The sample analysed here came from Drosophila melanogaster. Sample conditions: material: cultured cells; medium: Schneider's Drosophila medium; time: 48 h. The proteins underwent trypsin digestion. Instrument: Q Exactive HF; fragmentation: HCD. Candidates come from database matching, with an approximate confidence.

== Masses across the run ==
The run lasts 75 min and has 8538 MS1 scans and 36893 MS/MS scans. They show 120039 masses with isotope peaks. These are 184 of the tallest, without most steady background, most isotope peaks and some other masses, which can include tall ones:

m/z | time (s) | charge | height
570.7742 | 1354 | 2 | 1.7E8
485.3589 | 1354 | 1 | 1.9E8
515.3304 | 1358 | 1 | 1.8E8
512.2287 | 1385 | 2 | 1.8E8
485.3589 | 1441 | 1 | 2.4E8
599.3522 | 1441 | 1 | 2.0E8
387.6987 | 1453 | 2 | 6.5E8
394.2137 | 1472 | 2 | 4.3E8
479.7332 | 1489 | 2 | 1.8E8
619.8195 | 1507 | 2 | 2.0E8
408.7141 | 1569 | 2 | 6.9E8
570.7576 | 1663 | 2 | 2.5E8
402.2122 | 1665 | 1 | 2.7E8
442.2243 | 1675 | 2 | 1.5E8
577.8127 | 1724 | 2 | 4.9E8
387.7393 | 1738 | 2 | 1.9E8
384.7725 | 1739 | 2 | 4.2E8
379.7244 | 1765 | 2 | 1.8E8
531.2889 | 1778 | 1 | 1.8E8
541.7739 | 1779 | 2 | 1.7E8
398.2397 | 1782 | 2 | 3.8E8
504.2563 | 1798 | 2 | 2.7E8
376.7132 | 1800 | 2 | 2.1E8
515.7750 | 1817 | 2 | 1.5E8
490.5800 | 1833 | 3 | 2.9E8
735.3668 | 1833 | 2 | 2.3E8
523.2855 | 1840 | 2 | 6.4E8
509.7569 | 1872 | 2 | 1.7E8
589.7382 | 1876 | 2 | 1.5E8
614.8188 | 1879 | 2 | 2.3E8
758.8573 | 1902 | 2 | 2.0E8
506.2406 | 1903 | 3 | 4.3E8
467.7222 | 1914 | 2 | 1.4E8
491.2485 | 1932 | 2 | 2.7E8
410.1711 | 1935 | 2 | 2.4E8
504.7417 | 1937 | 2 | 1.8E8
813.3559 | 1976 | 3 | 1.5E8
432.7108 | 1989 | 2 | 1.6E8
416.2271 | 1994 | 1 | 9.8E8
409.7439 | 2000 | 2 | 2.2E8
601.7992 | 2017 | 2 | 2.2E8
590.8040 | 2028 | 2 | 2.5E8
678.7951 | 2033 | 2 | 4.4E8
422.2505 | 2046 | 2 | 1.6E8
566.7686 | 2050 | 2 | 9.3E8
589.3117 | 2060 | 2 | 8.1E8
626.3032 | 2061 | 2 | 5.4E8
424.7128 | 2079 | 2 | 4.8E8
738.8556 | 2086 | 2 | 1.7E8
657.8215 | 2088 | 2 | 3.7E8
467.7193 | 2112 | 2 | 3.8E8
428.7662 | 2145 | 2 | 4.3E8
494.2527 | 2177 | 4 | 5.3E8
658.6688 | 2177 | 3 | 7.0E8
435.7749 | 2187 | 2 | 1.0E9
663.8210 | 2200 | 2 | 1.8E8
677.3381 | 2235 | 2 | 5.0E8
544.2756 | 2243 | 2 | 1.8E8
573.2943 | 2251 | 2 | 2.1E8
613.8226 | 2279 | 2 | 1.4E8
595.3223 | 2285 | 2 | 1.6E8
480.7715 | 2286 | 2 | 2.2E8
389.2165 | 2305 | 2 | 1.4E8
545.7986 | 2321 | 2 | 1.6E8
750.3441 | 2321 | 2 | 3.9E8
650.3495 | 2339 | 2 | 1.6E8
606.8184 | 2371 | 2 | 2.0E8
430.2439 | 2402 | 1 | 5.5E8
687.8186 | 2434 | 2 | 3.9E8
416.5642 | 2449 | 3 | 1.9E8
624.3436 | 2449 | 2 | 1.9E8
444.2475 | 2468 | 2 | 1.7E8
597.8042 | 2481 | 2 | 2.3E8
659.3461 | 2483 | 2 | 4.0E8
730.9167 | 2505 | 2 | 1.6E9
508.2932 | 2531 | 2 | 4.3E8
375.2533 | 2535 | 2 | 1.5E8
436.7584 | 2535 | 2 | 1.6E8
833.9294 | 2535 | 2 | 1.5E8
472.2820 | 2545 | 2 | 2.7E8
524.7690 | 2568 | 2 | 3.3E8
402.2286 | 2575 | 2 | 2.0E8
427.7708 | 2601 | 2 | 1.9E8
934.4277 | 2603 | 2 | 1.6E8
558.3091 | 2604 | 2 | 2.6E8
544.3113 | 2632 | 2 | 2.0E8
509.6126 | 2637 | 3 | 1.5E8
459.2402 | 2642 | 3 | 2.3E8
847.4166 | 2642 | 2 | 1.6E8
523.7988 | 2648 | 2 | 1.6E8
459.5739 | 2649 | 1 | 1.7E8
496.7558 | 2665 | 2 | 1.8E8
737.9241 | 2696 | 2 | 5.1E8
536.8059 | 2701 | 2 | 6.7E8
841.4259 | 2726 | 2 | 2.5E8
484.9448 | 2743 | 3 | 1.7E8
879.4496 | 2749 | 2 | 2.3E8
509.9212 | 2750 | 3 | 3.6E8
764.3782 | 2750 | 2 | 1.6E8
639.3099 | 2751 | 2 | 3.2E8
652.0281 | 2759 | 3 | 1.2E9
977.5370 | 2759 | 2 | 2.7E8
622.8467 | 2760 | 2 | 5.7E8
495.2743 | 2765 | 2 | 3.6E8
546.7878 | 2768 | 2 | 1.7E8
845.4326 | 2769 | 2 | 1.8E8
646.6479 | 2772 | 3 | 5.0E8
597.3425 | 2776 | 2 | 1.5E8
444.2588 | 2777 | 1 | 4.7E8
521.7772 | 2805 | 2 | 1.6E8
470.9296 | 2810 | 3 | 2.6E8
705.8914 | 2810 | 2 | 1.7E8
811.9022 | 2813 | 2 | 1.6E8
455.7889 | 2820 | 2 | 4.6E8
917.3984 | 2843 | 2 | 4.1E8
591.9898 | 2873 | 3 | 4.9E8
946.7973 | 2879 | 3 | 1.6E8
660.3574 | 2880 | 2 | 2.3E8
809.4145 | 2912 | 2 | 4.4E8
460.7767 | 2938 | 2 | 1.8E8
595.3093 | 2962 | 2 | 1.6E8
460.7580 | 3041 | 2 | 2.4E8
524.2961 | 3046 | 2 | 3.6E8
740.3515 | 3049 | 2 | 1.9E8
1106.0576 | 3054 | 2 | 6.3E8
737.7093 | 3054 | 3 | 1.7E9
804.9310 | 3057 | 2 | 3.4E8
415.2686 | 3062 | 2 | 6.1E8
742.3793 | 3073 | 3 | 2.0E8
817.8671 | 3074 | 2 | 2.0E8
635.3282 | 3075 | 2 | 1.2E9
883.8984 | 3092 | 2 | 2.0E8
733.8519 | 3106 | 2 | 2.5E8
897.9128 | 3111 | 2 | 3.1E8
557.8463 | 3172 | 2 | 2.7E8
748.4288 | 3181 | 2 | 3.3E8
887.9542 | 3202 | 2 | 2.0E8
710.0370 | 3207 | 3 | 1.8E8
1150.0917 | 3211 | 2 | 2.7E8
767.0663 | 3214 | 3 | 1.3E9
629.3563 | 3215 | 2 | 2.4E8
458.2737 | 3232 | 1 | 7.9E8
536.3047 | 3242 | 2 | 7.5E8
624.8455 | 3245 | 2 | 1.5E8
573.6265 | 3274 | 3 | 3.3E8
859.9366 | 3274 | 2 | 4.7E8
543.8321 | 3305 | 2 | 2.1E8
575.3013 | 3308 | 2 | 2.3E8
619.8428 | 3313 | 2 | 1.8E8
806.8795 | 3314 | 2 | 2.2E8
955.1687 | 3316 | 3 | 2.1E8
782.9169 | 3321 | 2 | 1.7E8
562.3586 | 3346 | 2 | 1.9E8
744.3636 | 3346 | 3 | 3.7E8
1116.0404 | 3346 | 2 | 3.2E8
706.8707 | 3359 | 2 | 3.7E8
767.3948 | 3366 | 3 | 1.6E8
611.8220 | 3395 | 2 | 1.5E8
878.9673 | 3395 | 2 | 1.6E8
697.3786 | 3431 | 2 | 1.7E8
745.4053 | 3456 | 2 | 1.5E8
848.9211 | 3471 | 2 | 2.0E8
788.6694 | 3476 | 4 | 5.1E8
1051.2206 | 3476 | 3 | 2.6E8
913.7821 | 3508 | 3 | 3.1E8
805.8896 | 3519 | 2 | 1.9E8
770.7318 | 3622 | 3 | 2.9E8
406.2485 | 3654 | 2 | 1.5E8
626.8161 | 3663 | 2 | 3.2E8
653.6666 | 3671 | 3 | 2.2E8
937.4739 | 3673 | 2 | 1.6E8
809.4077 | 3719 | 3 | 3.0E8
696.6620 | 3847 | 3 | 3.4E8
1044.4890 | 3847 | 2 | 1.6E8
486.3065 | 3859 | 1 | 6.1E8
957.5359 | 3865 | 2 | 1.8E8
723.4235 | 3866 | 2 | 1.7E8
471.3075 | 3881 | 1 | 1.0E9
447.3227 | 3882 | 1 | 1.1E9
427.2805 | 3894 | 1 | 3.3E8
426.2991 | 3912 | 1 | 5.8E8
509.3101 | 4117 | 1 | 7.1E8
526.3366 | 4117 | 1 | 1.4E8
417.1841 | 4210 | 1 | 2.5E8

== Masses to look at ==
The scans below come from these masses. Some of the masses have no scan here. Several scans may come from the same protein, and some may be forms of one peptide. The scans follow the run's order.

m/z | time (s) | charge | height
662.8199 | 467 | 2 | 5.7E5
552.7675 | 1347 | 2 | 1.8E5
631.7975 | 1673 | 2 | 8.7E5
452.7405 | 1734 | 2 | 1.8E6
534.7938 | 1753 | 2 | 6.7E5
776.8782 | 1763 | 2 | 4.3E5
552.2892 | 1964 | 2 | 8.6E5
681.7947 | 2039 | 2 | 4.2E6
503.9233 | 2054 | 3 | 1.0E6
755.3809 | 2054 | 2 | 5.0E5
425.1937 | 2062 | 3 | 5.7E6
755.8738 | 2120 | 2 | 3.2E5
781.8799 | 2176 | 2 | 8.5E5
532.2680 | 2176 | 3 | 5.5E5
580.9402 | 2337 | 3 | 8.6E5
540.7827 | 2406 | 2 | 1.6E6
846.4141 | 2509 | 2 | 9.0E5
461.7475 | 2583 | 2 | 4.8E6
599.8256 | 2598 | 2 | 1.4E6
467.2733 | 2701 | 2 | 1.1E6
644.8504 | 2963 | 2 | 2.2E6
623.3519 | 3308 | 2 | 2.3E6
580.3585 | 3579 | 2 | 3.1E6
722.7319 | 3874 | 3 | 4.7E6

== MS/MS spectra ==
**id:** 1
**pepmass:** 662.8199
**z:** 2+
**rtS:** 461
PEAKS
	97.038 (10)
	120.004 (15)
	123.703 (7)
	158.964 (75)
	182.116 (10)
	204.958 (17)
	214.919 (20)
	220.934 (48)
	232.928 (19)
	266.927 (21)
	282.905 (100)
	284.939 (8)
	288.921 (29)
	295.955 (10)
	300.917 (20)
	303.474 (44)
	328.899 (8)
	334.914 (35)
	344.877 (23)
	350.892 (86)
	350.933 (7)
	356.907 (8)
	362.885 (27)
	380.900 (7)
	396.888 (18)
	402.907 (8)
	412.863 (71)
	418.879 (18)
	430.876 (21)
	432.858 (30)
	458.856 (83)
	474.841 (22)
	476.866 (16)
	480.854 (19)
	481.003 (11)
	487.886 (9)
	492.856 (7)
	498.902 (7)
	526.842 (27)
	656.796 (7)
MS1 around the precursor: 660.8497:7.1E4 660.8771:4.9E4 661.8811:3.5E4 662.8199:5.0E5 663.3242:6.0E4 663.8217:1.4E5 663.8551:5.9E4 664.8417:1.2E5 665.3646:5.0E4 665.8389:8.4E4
Assigned peaks: no ion series assigned
What it could be: none found

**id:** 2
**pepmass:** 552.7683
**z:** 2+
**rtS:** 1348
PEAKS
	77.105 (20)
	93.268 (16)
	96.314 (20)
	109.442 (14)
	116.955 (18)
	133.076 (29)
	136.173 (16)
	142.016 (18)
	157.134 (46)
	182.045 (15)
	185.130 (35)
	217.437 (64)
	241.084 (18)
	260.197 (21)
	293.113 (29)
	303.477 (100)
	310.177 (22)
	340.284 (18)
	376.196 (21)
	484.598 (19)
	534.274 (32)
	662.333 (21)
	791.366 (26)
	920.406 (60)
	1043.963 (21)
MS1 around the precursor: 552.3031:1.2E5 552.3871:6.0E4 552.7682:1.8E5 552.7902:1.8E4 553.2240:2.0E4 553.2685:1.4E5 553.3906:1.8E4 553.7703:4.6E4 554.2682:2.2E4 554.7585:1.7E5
Assigned peaks: 920.406 -> y9; 157.134 -> a2; 185.130 -> b2; 791.366 -> y8; 662.333 -> y7; 376.196 -> y4
What it could be:
#1 AIEEQSAGGSR 0.90

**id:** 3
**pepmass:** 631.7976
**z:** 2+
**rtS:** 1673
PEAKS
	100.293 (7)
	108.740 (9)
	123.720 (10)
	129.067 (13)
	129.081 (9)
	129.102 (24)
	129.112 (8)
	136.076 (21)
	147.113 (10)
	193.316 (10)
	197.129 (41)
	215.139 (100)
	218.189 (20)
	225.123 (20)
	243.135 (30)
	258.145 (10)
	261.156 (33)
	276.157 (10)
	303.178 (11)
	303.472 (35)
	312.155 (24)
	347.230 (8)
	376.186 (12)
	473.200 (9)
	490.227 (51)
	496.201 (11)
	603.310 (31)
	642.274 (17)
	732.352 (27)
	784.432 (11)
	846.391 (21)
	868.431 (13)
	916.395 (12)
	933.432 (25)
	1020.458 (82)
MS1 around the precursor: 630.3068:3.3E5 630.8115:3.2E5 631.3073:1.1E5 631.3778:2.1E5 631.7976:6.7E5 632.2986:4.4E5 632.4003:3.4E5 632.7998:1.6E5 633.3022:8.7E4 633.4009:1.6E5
Assigned peaks: 215.139 -> a2; 1020.458 -> y9; 490.227 -> y4; 261.156 -> y2; 603.310 -> y5; 243.135 -> b2; 732.352 -> y6; 933.432 -> y8; 312.155 -> b3-H2O; 129.102 -> y1-H2O; 846.391 -> y7; 225.123 -> b2-H2O; 642.274 -> b6-H2O; 916.395 -> y8-NH3; 376.186 -> y3; 147.113 -> y1; 473.200 -> y4-NH3
What it could be:
#1 ELSSNEINDNK 0.99

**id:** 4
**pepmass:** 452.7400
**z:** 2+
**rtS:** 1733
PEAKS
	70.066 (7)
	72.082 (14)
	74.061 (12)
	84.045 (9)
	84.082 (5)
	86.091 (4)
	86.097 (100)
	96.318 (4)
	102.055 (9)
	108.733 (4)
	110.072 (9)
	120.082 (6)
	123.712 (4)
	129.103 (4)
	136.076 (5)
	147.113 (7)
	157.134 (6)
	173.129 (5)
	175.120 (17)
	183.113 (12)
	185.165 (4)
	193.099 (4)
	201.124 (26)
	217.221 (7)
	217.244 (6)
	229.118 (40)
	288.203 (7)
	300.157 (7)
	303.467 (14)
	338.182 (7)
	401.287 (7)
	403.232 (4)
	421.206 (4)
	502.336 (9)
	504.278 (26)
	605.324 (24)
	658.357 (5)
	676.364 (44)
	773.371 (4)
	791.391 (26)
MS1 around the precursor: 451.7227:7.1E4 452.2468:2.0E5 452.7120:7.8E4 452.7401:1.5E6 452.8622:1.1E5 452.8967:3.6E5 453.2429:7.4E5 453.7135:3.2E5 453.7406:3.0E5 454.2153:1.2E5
Assigned peaks: 86.097 -> imm. L/I; 676.364 -> y6; 229.118 -> b2; 791.391 -> y7; 201.124 -> a2; 504.278 -> y4; 605.324 -> y5; 175.120 -> y1; 72.082 -> imm. V; 74.061 -> imm. T; 102.055 -> imm. E; 84.045 -> imm. E-H2O; 300.157 -> b3; 658.357 -> y6-H2O; 403.232 -> y3
What it could be:
#1 LDATTVER 0.99

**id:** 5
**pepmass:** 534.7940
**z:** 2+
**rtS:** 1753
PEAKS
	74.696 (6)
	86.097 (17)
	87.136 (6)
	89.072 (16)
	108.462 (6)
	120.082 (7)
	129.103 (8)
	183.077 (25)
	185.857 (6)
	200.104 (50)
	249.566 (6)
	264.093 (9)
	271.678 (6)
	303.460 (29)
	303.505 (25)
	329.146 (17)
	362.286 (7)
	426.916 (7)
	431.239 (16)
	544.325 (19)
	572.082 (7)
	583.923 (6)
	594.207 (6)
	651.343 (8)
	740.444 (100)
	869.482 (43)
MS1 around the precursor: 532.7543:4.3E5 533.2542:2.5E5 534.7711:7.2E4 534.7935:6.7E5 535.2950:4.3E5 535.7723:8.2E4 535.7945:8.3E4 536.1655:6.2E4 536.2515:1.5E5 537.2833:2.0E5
Assigned peaks: 740.444 -> y7; 200.104 -> b2; 869.482 -> y8; 183.077 -> b2-NH3; 544.325 -> y5; 329.146 -> b3; 86.097 -> imm. L/I; 431.239 -> y4
What it could be:
#1 AQEPVIQAGR 0.90

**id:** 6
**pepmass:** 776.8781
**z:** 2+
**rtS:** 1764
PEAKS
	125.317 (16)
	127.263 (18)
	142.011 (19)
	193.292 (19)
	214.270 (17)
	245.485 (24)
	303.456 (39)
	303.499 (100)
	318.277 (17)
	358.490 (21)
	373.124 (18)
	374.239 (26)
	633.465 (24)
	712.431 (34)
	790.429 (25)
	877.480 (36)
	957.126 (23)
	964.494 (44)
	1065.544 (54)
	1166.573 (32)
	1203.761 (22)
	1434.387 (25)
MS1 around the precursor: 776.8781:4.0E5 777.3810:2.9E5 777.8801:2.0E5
Assigned peaks: 1065.544 -> y11; 964.494 -> y10; 374.239 -> y4; 790.429 -> y8
What it could be:
#1 SANNTTSSSSELGAVK 0.90

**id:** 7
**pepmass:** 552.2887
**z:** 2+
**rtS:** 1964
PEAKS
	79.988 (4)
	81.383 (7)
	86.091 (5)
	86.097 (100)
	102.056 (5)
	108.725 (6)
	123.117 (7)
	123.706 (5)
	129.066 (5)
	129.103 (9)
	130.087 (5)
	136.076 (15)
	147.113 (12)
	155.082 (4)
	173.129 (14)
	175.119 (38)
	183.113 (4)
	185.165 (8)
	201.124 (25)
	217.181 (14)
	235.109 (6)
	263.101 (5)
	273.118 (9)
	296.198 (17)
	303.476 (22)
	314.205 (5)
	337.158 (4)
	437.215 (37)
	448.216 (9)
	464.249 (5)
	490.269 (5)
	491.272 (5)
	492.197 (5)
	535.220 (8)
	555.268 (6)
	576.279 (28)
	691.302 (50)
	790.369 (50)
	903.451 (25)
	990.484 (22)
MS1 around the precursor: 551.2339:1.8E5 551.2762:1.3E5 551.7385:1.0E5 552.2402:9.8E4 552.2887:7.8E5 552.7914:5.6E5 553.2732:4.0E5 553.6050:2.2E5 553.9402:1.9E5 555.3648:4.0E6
Assigned peaks: 86.097 -> imm. L/I; 790.369 -> y7; 691.302 -> y6; 175.119 -> y1; 576.279 -> y5; 201.124 -> b2; 903.451 -> y8; 990.484 -> y9; 296.198 -> b3-H2O; 173.129 -> a2; 273.118 -> QGS internal; 448.216 -> y4; 314.205 -> b3; 102.056 -> imm. E; 183.113 -> b2-H2O
What it could be:
#1 ISIVDQGSER 0.99

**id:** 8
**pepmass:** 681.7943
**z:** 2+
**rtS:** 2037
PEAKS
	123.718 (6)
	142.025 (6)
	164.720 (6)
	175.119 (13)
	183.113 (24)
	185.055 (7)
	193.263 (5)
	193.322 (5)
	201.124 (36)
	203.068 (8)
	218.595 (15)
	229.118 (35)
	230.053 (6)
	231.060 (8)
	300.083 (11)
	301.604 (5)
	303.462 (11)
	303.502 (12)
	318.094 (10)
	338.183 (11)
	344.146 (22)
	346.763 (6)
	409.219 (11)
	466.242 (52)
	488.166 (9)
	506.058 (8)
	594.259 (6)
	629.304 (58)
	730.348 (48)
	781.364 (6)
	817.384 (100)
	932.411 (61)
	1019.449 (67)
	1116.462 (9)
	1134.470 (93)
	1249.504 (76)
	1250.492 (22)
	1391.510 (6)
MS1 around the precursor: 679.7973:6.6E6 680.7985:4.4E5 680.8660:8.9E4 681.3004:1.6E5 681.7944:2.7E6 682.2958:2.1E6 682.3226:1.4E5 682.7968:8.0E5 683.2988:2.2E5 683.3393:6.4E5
Assigned peaks: 817.384 -> y7; 1134.470 -> y10; 1249.504 -> y11; 1019.449 -> y9; 932.411 -> y8; 629.304 -> y5; 466.242 -> y4; 730.348 -> y6; 201.124 -> a2; 229.118 -> b2; 344.146 -> b3; 175.119 -> y1; 300.083 -> DDS-H2O internal; 338.183 -> y2; 409.219 -> y3; 318.094 -> DDS internal; 1116.462 -> y10-H2O; 231.060 -> DD internal; 203.068 -> DS internal; 185.055 -> DS-H2O internal
What it could be:
#1 LDDSDSTYGAYR 0.99

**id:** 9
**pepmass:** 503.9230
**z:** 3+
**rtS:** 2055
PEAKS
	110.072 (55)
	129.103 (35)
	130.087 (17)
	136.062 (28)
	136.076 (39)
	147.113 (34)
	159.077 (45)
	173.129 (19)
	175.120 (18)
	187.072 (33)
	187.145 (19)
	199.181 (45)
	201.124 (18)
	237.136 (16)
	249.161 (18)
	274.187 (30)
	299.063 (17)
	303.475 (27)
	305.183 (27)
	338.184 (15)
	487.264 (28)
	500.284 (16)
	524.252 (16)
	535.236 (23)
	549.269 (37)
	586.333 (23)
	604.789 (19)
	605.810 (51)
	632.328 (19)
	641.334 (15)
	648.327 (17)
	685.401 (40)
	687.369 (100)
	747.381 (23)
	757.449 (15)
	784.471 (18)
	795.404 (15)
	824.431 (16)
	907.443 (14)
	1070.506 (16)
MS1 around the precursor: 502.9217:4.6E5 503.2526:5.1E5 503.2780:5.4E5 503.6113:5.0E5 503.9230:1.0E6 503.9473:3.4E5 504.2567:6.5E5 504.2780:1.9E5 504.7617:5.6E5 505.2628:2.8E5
Assigned peaks: 687.369 -> y6; 110.072 -> imm. H; 605.810 -> y11++; 159.077 -> a2; 549.269 -> y10++; 129.103 -> y1-H2O; 147.113 -> y1; 187.072 -> b2; 130.087 -> y1-NH3; 824.431 -> y7
What it could be:
#1 DAILDGTHPVTQDK 0.90
Likely interfering peptide: VTVHYTGTLDDGTK/3 at m/z 502.92, with 201.124 -> b2; 305.183 -> y3; 535.236 -> y5; 648.327 -> y6; 907.443 -> y9; 1070.506 -> y10

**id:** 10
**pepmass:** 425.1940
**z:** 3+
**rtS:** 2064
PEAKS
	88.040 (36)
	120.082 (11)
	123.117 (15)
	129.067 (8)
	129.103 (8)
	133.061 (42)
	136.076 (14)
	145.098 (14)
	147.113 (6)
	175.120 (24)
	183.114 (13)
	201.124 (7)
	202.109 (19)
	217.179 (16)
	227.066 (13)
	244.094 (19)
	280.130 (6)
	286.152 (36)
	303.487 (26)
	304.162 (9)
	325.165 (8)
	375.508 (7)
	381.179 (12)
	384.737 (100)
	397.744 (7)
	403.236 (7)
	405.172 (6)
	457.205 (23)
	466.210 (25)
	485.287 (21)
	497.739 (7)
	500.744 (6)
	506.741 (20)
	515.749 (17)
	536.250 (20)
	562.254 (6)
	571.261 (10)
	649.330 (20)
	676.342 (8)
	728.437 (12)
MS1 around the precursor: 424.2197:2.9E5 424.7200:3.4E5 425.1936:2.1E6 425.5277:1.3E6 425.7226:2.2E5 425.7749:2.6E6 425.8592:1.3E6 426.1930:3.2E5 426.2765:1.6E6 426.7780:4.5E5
Assigned peaks: no ion series assigned
What it could be: none found

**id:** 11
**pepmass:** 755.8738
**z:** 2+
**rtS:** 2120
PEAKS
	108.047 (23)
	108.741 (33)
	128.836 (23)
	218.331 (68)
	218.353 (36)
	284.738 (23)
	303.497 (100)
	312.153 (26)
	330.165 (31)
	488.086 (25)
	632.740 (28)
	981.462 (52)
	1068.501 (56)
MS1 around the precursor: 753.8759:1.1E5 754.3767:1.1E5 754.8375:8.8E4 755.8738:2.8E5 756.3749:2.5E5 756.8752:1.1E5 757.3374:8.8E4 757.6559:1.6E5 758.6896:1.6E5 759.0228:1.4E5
Assigned peaks: 1068.501 -> y10; 981.462 -> y9; 330.165 -> b3; 312.153 -> b3-H2O
What it could be:
#1 LSELSAADDDHPLK 0.60

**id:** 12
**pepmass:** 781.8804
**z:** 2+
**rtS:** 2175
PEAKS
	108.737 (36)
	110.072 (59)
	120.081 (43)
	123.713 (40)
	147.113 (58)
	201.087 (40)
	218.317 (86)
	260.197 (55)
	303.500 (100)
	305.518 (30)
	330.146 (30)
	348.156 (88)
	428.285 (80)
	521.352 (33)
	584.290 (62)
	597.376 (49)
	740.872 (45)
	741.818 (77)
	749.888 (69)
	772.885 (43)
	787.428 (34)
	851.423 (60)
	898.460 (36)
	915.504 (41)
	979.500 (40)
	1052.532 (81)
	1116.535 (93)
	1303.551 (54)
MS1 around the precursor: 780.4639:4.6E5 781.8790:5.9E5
Assigned peaks: 1116.535 -> y9; 348.156 -> b3; 1052.532 -> y9-CH4SO; 584.290 -> b5; 851.423 -> y7; 110.072 -> imm. H; 147.113 -> y1; 260.197 -> y2; 1303.551 -> b11; 120.081 -> imm. F; 201.087 -> b2; 330.146 -> b3-H2O
What it could be:
#1 EAFVHQSVM(+15.99)EELK 0.99

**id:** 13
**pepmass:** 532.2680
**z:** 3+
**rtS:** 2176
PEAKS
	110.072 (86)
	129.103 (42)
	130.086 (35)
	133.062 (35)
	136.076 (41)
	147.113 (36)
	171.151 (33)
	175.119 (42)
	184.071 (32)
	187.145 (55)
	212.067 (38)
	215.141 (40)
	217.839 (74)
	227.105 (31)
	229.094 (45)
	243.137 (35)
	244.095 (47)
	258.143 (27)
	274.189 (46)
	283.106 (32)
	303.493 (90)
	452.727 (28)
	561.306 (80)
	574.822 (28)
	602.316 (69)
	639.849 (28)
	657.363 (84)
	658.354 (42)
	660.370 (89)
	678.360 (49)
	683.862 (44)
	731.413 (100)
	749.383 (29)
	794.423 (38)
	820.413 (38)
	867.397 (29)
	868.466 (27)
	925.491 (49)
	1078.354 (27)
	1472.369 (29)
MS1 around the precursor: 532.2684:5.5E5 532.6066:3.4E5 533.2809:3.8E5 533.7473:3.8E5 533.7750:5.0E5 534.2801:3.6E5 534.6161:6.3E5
Assigned peaks: 731.413 -> y7; 660.370 -> y6; 110.072 -> imm. H; 561.306 -> y5; 925.491 -> y9; 229.094 -> b2; 683.862 -> y13++; 175.119 -> y1; 212.067 -> b2-NH3; 283.106 -> b3-NH3; 574.822 -> y11-H2O++; 868.466 -> y8
What it could be:
#1 NNAEQLGHAVGEISR 0.99

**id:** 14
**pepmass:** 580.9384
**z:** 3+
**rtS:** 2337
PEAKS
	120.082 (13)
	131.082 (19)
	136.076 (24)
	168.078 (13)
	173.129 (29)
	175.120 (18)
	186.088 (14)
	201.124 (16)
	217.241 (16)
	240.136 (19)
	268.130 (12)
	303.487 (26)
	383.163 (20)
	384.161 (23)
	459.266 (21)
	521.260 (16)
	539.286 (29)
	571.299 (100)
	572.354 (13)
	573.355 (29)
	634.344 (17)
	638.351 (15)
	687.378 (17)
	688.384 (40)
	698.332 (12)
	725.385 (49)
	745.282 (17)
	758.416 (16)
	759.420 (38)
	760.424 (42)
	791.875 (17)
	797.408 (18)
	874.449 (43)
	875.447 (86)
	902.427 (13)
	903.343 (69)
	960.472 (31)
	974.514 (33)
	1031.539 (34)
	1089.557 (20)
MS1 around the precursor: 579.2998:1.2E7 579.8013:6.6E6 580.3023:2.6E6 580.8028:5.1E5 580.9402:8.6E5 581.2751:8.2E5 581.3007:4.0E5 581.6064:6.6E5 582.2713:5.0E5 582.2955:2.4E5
Assigned peaks: 903.343 -> b9; 725.385 -> y7; 539.286 -> y5; 131.082 -> a2; 791.875 -> y15++; 638.351 -> y6; 120.082 -> imm. F
What it could be:
#1 SADGRGDEDISVSSAFK 0.85

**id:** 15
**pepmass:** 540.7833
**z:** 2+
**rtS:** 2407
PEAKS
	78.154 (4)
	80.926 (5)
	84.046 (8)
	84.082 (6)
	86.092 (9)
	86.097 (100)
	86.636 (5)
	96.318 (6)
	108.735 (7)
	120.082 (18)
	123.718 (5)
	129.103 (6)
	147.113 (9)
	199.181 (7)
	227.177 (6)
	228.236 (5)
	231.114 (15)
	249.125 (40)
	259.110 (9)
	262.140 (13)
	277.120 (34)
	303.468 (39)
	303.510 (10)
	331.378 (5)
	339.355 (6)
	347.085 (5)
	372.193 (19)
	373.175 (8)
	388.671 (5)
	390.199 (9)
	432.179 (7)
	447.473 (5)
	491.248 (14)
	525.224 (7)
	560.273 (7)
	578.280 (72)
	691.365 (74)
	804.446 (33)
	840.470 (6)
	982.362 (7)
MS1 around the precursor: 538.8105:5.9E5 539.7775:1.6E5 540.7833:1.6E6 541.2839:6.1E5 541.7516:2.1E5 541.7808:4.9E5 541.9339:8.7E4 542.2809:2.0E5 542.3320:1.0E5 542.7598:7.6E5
Assigned peaks: 86.097 -> imm. L/I; 691.365 -> b6; 578.280 -> y5; 249.125 -> a2; 277.120 -> b2; 804.446 -> y7; 372.193 -> b3-H2O; 120.082 -> imm. F; 491.248 -> y4; 262.140 -> y2; 147.113 -> y1; 390.199 -> b3; 259.110 -> b2-H2O; 84.046 -> imm. E-H2O; 373.175 -> y3-NH3; 560.273 -> y5-H2O; 199.181 -> IL-CO internal; 84.082 -> imm. K-NH3; 129.103 -> y1-H2O; 227.177 -> IL internal
What it could be:
#1 EFILSTQDK 0.99

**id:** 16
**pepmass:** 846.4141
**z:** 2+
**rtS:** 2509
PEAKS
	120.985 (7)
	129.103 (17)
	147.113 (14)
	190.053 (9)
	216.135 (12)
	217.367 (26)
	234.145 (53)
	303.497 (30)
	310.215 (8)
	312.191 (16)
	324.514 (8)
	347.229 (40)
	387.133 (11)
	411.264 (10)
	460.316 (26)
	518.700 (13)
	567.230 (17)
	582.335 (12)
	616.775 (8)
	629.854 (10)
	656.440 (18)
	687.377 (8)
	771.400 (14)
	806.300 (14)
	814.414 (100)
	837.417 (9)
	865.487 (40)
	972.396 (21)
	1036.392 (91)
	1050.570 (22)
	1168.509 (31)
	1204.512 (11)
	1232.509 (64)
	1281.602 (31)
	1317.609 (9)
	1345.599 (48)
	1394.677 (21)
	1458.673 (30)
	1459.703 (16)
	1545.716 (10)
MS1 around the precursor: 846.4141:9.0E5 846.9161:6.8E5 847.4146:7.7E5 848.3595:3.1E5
Assigned peaks: 814.414 -> precursor-CH4SO++; 1036.392 -> b8; 1232.509 -> b10; 234.145 -> y2; 1345.599 -> b11; 347.229 -> y3; 1281.602 -> b11-CH4SO; 1168.509 -> b10-CH4SO; 1458.673 -> b12; 460.316 -> y4; 1394.677 -> b12-CH4SO; 972.396 -> b8-CH4SO; 656.440 -> y6; 129.103 -> y1-H2O; 567.230 -> b9++; 806.300 -> b6; 147.113 -> y1; 518.700 -> b8++; 216.135 -> y2-H2O; 1204.512 -> a10; 1545.716 -> b13; 629.854 -> y11++; 837.417 -> precursor-H2O++; 190.053 -> b1; 1317.609 -> a11; 310.215 -> PVL internal; 687.377 -> y12++
What it could be:
#1 (+42.01)-M(+15.99)EDRTDTEPVLLSK 0.99

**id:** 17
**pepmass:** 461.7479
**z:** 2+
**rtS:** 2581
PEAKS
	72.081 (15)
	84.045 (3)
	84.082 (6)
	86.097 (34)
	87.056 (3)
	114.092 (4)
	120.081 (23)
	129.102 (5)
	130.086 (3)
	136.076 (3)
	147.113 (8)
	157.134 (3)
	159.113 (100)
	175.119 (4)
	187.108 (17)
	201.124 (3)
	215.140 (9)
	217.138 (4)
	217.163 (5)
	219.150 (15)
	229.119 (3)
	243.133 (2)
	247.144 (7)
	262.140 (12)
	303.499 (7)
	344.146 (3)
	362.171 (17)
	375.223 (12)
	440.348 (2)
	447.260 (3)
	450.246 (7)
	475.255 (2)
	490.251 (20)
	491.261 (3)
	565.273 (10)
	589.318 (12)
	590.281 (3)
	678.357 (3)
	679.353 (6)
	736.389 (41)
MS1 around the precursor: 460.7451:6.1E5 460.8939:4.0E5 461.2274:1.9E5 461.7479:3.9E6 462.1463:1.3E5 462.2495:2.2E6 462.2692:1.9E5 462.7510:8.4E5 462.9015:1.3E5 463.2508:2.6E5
Assigned peaks: 159.113 -> a2; 736.389 -> y6; 86.097 -> imm. L/I; 120.081 -> imm. F; 490.251 -> y4; 187.108 -> b2; 362.171 -> FVD internal; 219.150 -> VF-CO internal; 72.081 -> imm. V; 262.140 -> y2; 375.223 -> y3; 589.318 -> y5; 147.113 -> y1; 247.144 -> VF internal; 84.082 -> imm. K-NH3; 129.102 -> y1-H2O; 201.124 -> DL-CO internal; 229.119 -> DL internal; 344.146 -> DLD internal; 130.086 -> y1-NH3; 475.255 -> FVDL internal
What it could be:
#1 SVFVDLDK 0.99

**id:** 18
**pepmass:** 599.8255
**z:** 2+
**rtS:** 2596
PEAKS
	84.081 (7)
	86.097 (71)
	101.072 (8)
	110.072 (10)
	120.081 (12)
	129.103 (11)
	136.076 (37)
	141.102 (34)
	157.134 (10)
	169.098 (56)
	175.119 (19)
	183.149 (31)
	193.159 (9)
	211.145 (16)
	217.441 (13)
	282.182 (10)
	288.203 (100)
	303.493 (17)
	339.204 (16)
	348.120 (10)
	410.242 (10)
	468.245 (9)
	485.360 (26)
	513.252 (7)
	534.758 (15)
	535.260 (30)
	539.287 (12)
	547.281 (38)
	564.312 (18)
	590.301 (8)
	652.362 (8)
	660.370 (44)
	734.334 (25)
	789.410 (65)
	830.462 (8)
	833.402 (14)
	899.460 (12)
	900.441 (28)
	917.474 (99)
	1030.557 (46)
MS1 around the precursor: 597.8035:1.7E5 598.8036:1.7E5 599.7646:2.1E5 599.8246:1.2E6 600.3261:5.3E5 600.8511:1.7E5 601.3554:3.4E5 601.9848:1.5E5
Assigned peaks: 288.203 -> y2; 917.474 -> y8; 86.097 -> imm. L/I; 789.410 -> y7; 169.098 -> b2; 1030.557 -> y9; 660.370 -> y6; 547.281 -> y5; 141.102 -> a2; 183.149 -> PI-CO internal; 900.441 -> y8-NH3; 175.119 -> y1; 564.312 -> y10++; 211.145 -> PI internal; 339.204 -> PIQ internal; 539.287 -> b5; 899.460 -> y8-H2O; 410.242 -> b4; 282.182 -> b3; 468.245 -> PIQE internal; 652.362 -> b6; 101.072 -> imm. Q
What it could be:
#1 APIQELGSDLR 0.99

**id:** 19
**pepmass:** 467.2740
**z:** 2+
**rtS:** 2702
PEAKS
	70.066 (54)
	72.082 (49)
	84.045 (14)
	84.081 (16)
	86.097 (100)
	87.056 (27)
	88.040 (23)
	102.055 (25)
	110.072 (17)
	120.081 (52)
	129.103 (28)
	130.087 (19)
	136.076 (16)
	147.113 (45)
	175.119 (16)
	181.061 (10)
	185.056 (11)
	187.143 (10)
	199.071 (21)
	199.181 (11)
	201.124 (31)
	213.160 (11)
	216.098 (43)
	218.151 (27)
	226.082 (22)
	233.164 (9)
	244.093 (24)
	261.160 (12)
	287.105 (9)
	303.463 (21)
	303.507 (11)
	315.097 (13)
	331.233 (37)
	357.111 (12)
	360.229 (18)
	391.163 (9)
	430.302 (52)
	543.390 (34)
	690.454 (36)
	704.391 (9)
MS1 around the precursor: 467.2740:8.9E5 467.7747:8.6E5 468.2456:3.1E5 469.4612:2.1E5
Assigned peaks: 86.097 -> imm. L/I; 120.081 -> imm. F; 430.302 -> y4; 72.082 -> imm. V; 147.113 -> y1; 216.098 -> a2; 331.233 -> y3; 690.454 -> y6; 543.390 -> y5; 201.124 -> y2-NH3; 129.103 -> y1-H2O; 87.056 -> a1; 218.151 -> y2; 102.055 -> imm. E; 244.093 -> b2; 226.082 -> b2-H2O; 130.087 -> y1-NH3; 360.229 -> FIV internal; 84.081 -> imm. K-NH3; 84.045 -> imm. E-H2O; 261.160 -> FI internal; 213.160 -> IV internal; 233.164 -> FI-CO internal; 391.163 -> b3
What it could be:
#1 NEFIVLAK 0.99

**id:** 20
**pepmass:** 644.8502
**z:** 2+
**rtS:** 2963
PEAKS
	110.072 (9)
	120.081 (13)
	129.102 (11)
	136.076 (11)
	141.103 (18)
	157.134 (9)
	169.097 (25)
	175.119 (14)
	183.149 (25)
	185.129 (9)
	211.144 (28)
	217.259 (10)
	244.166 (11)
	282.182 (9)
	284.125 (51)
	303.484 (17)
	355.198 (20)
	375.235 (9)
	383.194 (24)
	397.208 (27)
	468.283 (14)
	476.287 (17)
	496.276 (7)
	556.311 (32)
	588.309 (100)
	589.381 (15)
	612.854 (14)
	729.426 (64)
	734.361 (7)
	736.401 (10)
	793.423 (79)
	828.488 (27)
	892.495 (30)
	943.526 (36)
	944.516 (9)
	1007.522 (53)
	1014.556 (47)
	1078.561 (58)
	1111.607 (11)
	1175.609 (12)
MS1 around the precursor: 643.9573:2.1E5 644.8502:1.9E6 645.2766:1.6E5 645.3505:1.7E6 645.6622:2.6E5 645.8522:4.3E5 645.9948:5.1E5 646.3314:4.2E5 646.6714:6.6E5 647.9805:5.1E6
Assigned peaks: 588.309 -> y11++; 793.423 -> y7; 729.426 -> y7-CH4SO; 1078.561 -> y10; 1007.522 -> y9; 284.125 -> PAD internal; 1014.556 -> y10-CH4SO; 943.526 -> y9-CH4SO; 556.311 -> y11-CH4SO++; 892.495 -> y8; 211.144 -> b2; 397.208 -> b4; 828.488 -> y8-CH4SO; 169.097 -> PA internal; 183.149 -> a2; 383.194 -> PADV internal; 141.103 -> PA-CO internal; 476.287 -> y4; 175.119 -> y1; 612.854 -> precursor-CH4SO++; 468.283 -> a5; 1175.609 -> y11; 1111.607 -> y11-CH4SO; 736.401 -> y6; 282.182 -> b3; 375.235 -> y3; 496.276 -> b5
What it could be:
#1 LPADVGM(+15.99)LTSLR 0.99

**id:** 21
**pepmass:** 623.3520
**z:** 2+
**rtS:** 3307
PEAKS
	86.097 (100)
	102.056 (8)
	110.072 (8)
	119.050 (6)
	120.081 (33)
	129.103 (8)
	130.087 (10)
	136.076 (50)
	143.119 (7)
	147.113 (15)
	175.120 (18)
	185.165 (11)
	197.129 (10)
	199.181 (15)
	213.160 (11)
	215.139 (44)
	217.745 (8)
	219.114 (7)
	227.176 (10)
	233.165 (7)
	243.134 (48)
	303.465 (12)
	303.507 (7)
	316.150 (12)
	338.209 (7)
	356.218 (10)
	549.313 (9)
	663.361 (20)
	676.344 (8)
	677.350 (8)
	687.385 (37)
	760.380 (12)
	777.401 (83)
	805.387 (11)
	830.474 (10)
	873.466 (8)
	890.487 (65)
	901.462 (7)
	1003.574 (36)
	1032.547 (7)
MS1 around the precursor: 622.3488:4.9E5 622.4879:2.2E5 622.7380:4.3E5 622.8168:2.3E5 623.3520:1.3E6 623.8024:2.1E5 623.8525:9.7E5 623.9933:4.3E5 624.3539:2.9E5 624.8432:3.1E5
Assigned peaks: 86.097 -> imm. L/I; 777.401 -> y6; 890.487 -> y7; 243.134 -> b2; 215.139 -> a2; 1003.574 -> y8; 120.081 -> imm. F; 663.361 -> y5; 175.120 -> y1; 199.181 -> LL-CO internal; 760.380 -> y6-NH3; 227.176 -> LL internal; 356.218 -> b3; 549.313 -> y4; 873.466 -> y7-NH3; 102.056 -> a1; 338.209 -> b3-H2O
What it could be:
#1 ELLLNNNFLR 0.99

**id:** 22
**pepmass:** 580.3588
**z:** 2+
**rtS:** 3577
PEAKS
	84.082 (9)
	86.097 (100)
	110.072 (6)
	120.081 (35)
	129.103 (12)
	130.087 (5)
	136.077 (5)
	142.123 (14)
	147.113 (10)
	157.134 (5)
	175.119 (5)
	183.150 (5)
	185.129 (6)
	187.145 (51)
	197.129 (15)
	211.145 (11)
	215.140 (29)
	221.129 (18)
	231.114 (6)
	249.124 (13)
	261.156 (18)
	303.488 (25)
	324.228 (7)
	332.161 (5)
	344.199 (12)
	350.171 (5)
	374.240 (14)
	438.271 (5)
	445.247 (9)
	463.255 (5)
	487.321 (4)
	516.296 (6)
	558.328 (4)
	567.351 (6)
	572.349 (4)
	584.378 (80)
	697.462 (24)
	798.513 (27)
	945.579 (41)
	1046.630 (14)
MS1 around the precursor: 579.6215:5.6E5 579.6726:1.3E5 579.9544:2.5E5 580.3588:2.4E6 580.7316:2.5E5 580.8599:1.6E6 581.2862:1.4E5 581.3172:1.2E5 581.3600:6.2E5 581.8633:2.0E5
Assigned peaks: 86.097 -> imm. L/I; 584.378 -> y5; 187.145 -> a2; 945.579 -> y8; 120.081 -> imm. F; 215.140 -> b2; 798.513 -> y7; 697.462 -> y6; 261.156 -> y2; 221.129 -> TF-CO internal; 197.129 -> b2-H2O; 374.240 -> y3; 1046.630 -> y9; 249.124 -> TF internal; 129.103 -> y1-H2O; 344.199 -> b3-H2O; 211.145 -> LP internal; 147.113 -> y1; 445.247 -> b4-H2O; 84.082 -> imm. K-NH3; 324.228 -> LPL internal; 231.114 -> TF-H2O internal; 567.351 -> y5-NH3; 332.161 -> TFT-H2O internal; 350.171 -> TFT internal; 463.255 -> b4; 438.271 -> PLIN internal; 183.150 -> LP-CO internal; 130.087 -> y1-NH3; 558.328 -> b5-H2O; 487.321 -> y4
What it could be:
#1 ITFTLPLINK 0.99

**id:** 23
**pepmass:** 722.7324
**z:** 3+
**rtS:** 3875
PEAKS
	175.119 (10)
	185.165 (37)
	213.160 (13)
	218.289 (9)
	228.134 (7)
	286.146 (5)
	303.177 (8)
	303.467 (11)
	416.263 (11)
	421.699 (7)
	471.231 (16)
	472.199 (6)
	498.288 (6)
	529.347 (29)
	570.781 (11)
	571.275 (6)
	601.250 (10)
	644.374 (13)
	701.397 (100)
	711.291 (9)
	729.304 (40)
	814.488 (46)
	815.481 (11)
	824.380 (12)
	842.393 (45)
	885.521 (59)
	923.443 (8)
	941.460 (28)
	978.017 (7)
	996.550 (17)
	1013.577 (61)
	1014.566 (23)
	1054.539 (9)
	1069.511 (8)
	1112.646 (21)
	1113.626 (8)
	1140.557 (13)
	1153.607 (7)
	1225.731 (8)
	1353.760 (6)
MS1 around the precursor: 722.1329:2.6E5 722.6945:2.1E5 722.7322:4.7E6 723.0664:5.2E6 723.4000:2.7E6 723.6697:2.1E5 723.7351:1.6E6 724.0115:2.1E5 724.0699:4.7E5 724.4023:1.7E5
Assigned peaks: 701.397 -> y6; 1013.577 -> y9; 885.521 -> y8; 814.488 -> y7; 185.165 -> a2; 529.347 -> y4; 941.460 -> b9; 1112.646 -> y10; 996.550 -> y9-NH3; 213.160 -> b2; 644.374 -> y5; 416.263 -> y3; 175.119 -> y1; 601.250 -> PSASEE internal; 1054.539 -> b10; 923.443 -> b9-H2O; 303.177 -> y2; 1225.731 -> y11; 228.134 -> VQ internal; 1153.607 -> b11; 498.288 -> y9-H2O++
What it could be:
#1 VIPSASEEQLVQALGDLLQR 0.99

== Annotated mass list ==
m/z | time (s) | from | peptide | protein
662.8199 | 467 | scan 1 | not assigned | -
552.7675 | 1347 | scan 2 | AIEEQSAGGSR | rhea
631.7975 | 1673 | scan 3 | ELSSNEINDNK | Mtmr6
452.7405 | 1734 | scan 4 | LDATTVER | betaggt-I
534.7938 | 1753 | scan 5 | AQEPVIQAGR | rhea
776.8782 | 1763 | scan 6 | SANNTTSSSSELGAVK | rhea
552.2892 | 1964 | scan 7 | ISIVDQGSER | rhea
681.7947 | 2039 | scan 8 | LDDSDSTYGAYR | Pgls
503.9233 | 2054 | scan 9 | DAILDGTHPVTQDK | rhea
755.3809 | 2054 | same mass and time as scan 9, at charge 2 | DAILDGTHPVTQDK | rhea
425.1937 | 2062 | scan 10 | not assigned | -
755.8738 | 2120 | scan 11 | LSELSAADDDHPLK (uncertain) | Mtmr6, if the peptide is right
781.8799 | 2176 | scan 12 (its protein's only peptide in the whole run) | EAFVHQSVM(+15.99)EELK | mago (rests on one peptide)
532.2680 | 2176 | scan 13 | NNAEQLGHAVGEISR | rhea
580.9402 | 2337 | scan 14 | SADGRGDEDISVSSAFK | betaggt-I
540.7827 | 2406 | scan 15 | EFILSTQDK | betaggt-I
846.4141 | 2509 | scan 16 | (+42.01)-M(+15.99)EDRTDTEPVLLSK | betaggt-I
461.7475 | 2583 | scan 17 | SVFVDLDK | Pgls
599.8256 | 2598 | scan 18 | APIQELGSDLR | rhea
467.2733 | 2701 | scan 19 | NEFIVLAK | rhea
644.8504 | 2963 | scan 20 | LPADVGM(+15.99)LTSLR | twin
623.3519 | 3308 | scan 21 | ELLLNNNFLR | twin
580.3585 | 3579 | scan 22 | ITFTLPLINK | Pgls
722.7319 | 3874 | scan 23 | VIPSASEEQLVQALGDLLQR | Pgls

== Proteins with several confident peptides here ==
- Scans 2, 5, 6, 7, 9, 13, 18 and 19: 8 peptides of Rhea, isoform B (rhea, Q9VSL8). These scans cover residues 229-242, 536-546, 1533-1540, 1555-1565, 1602-1611, 1729-1743, 2760-2775 and 2793-2802 of its 2836 residues.
- Scans 4, 14, 15 and 16: 4 peptides of Geranylgeranyl transferase type-1 subunit beta (betaggt-I, Q24172). These scans cover residues 1-14, 230-237, 286-294 and 353-369 of its 395 residues.
- Scans 8, 17, 22 and 23: 4 peptides of Probable 6-phosphogluconolactonase (Pgls, Q9VZ64). These scans cover residues 10-29, 80-91, 178-187 and 206-213 of its 243 residues.
- Scans 20 and 21: 2 peptides of poly(A)-specific ribonuclease (twin, Q8IMX1). These scans cover residues 89-100 and 124-133 of its 567 residues.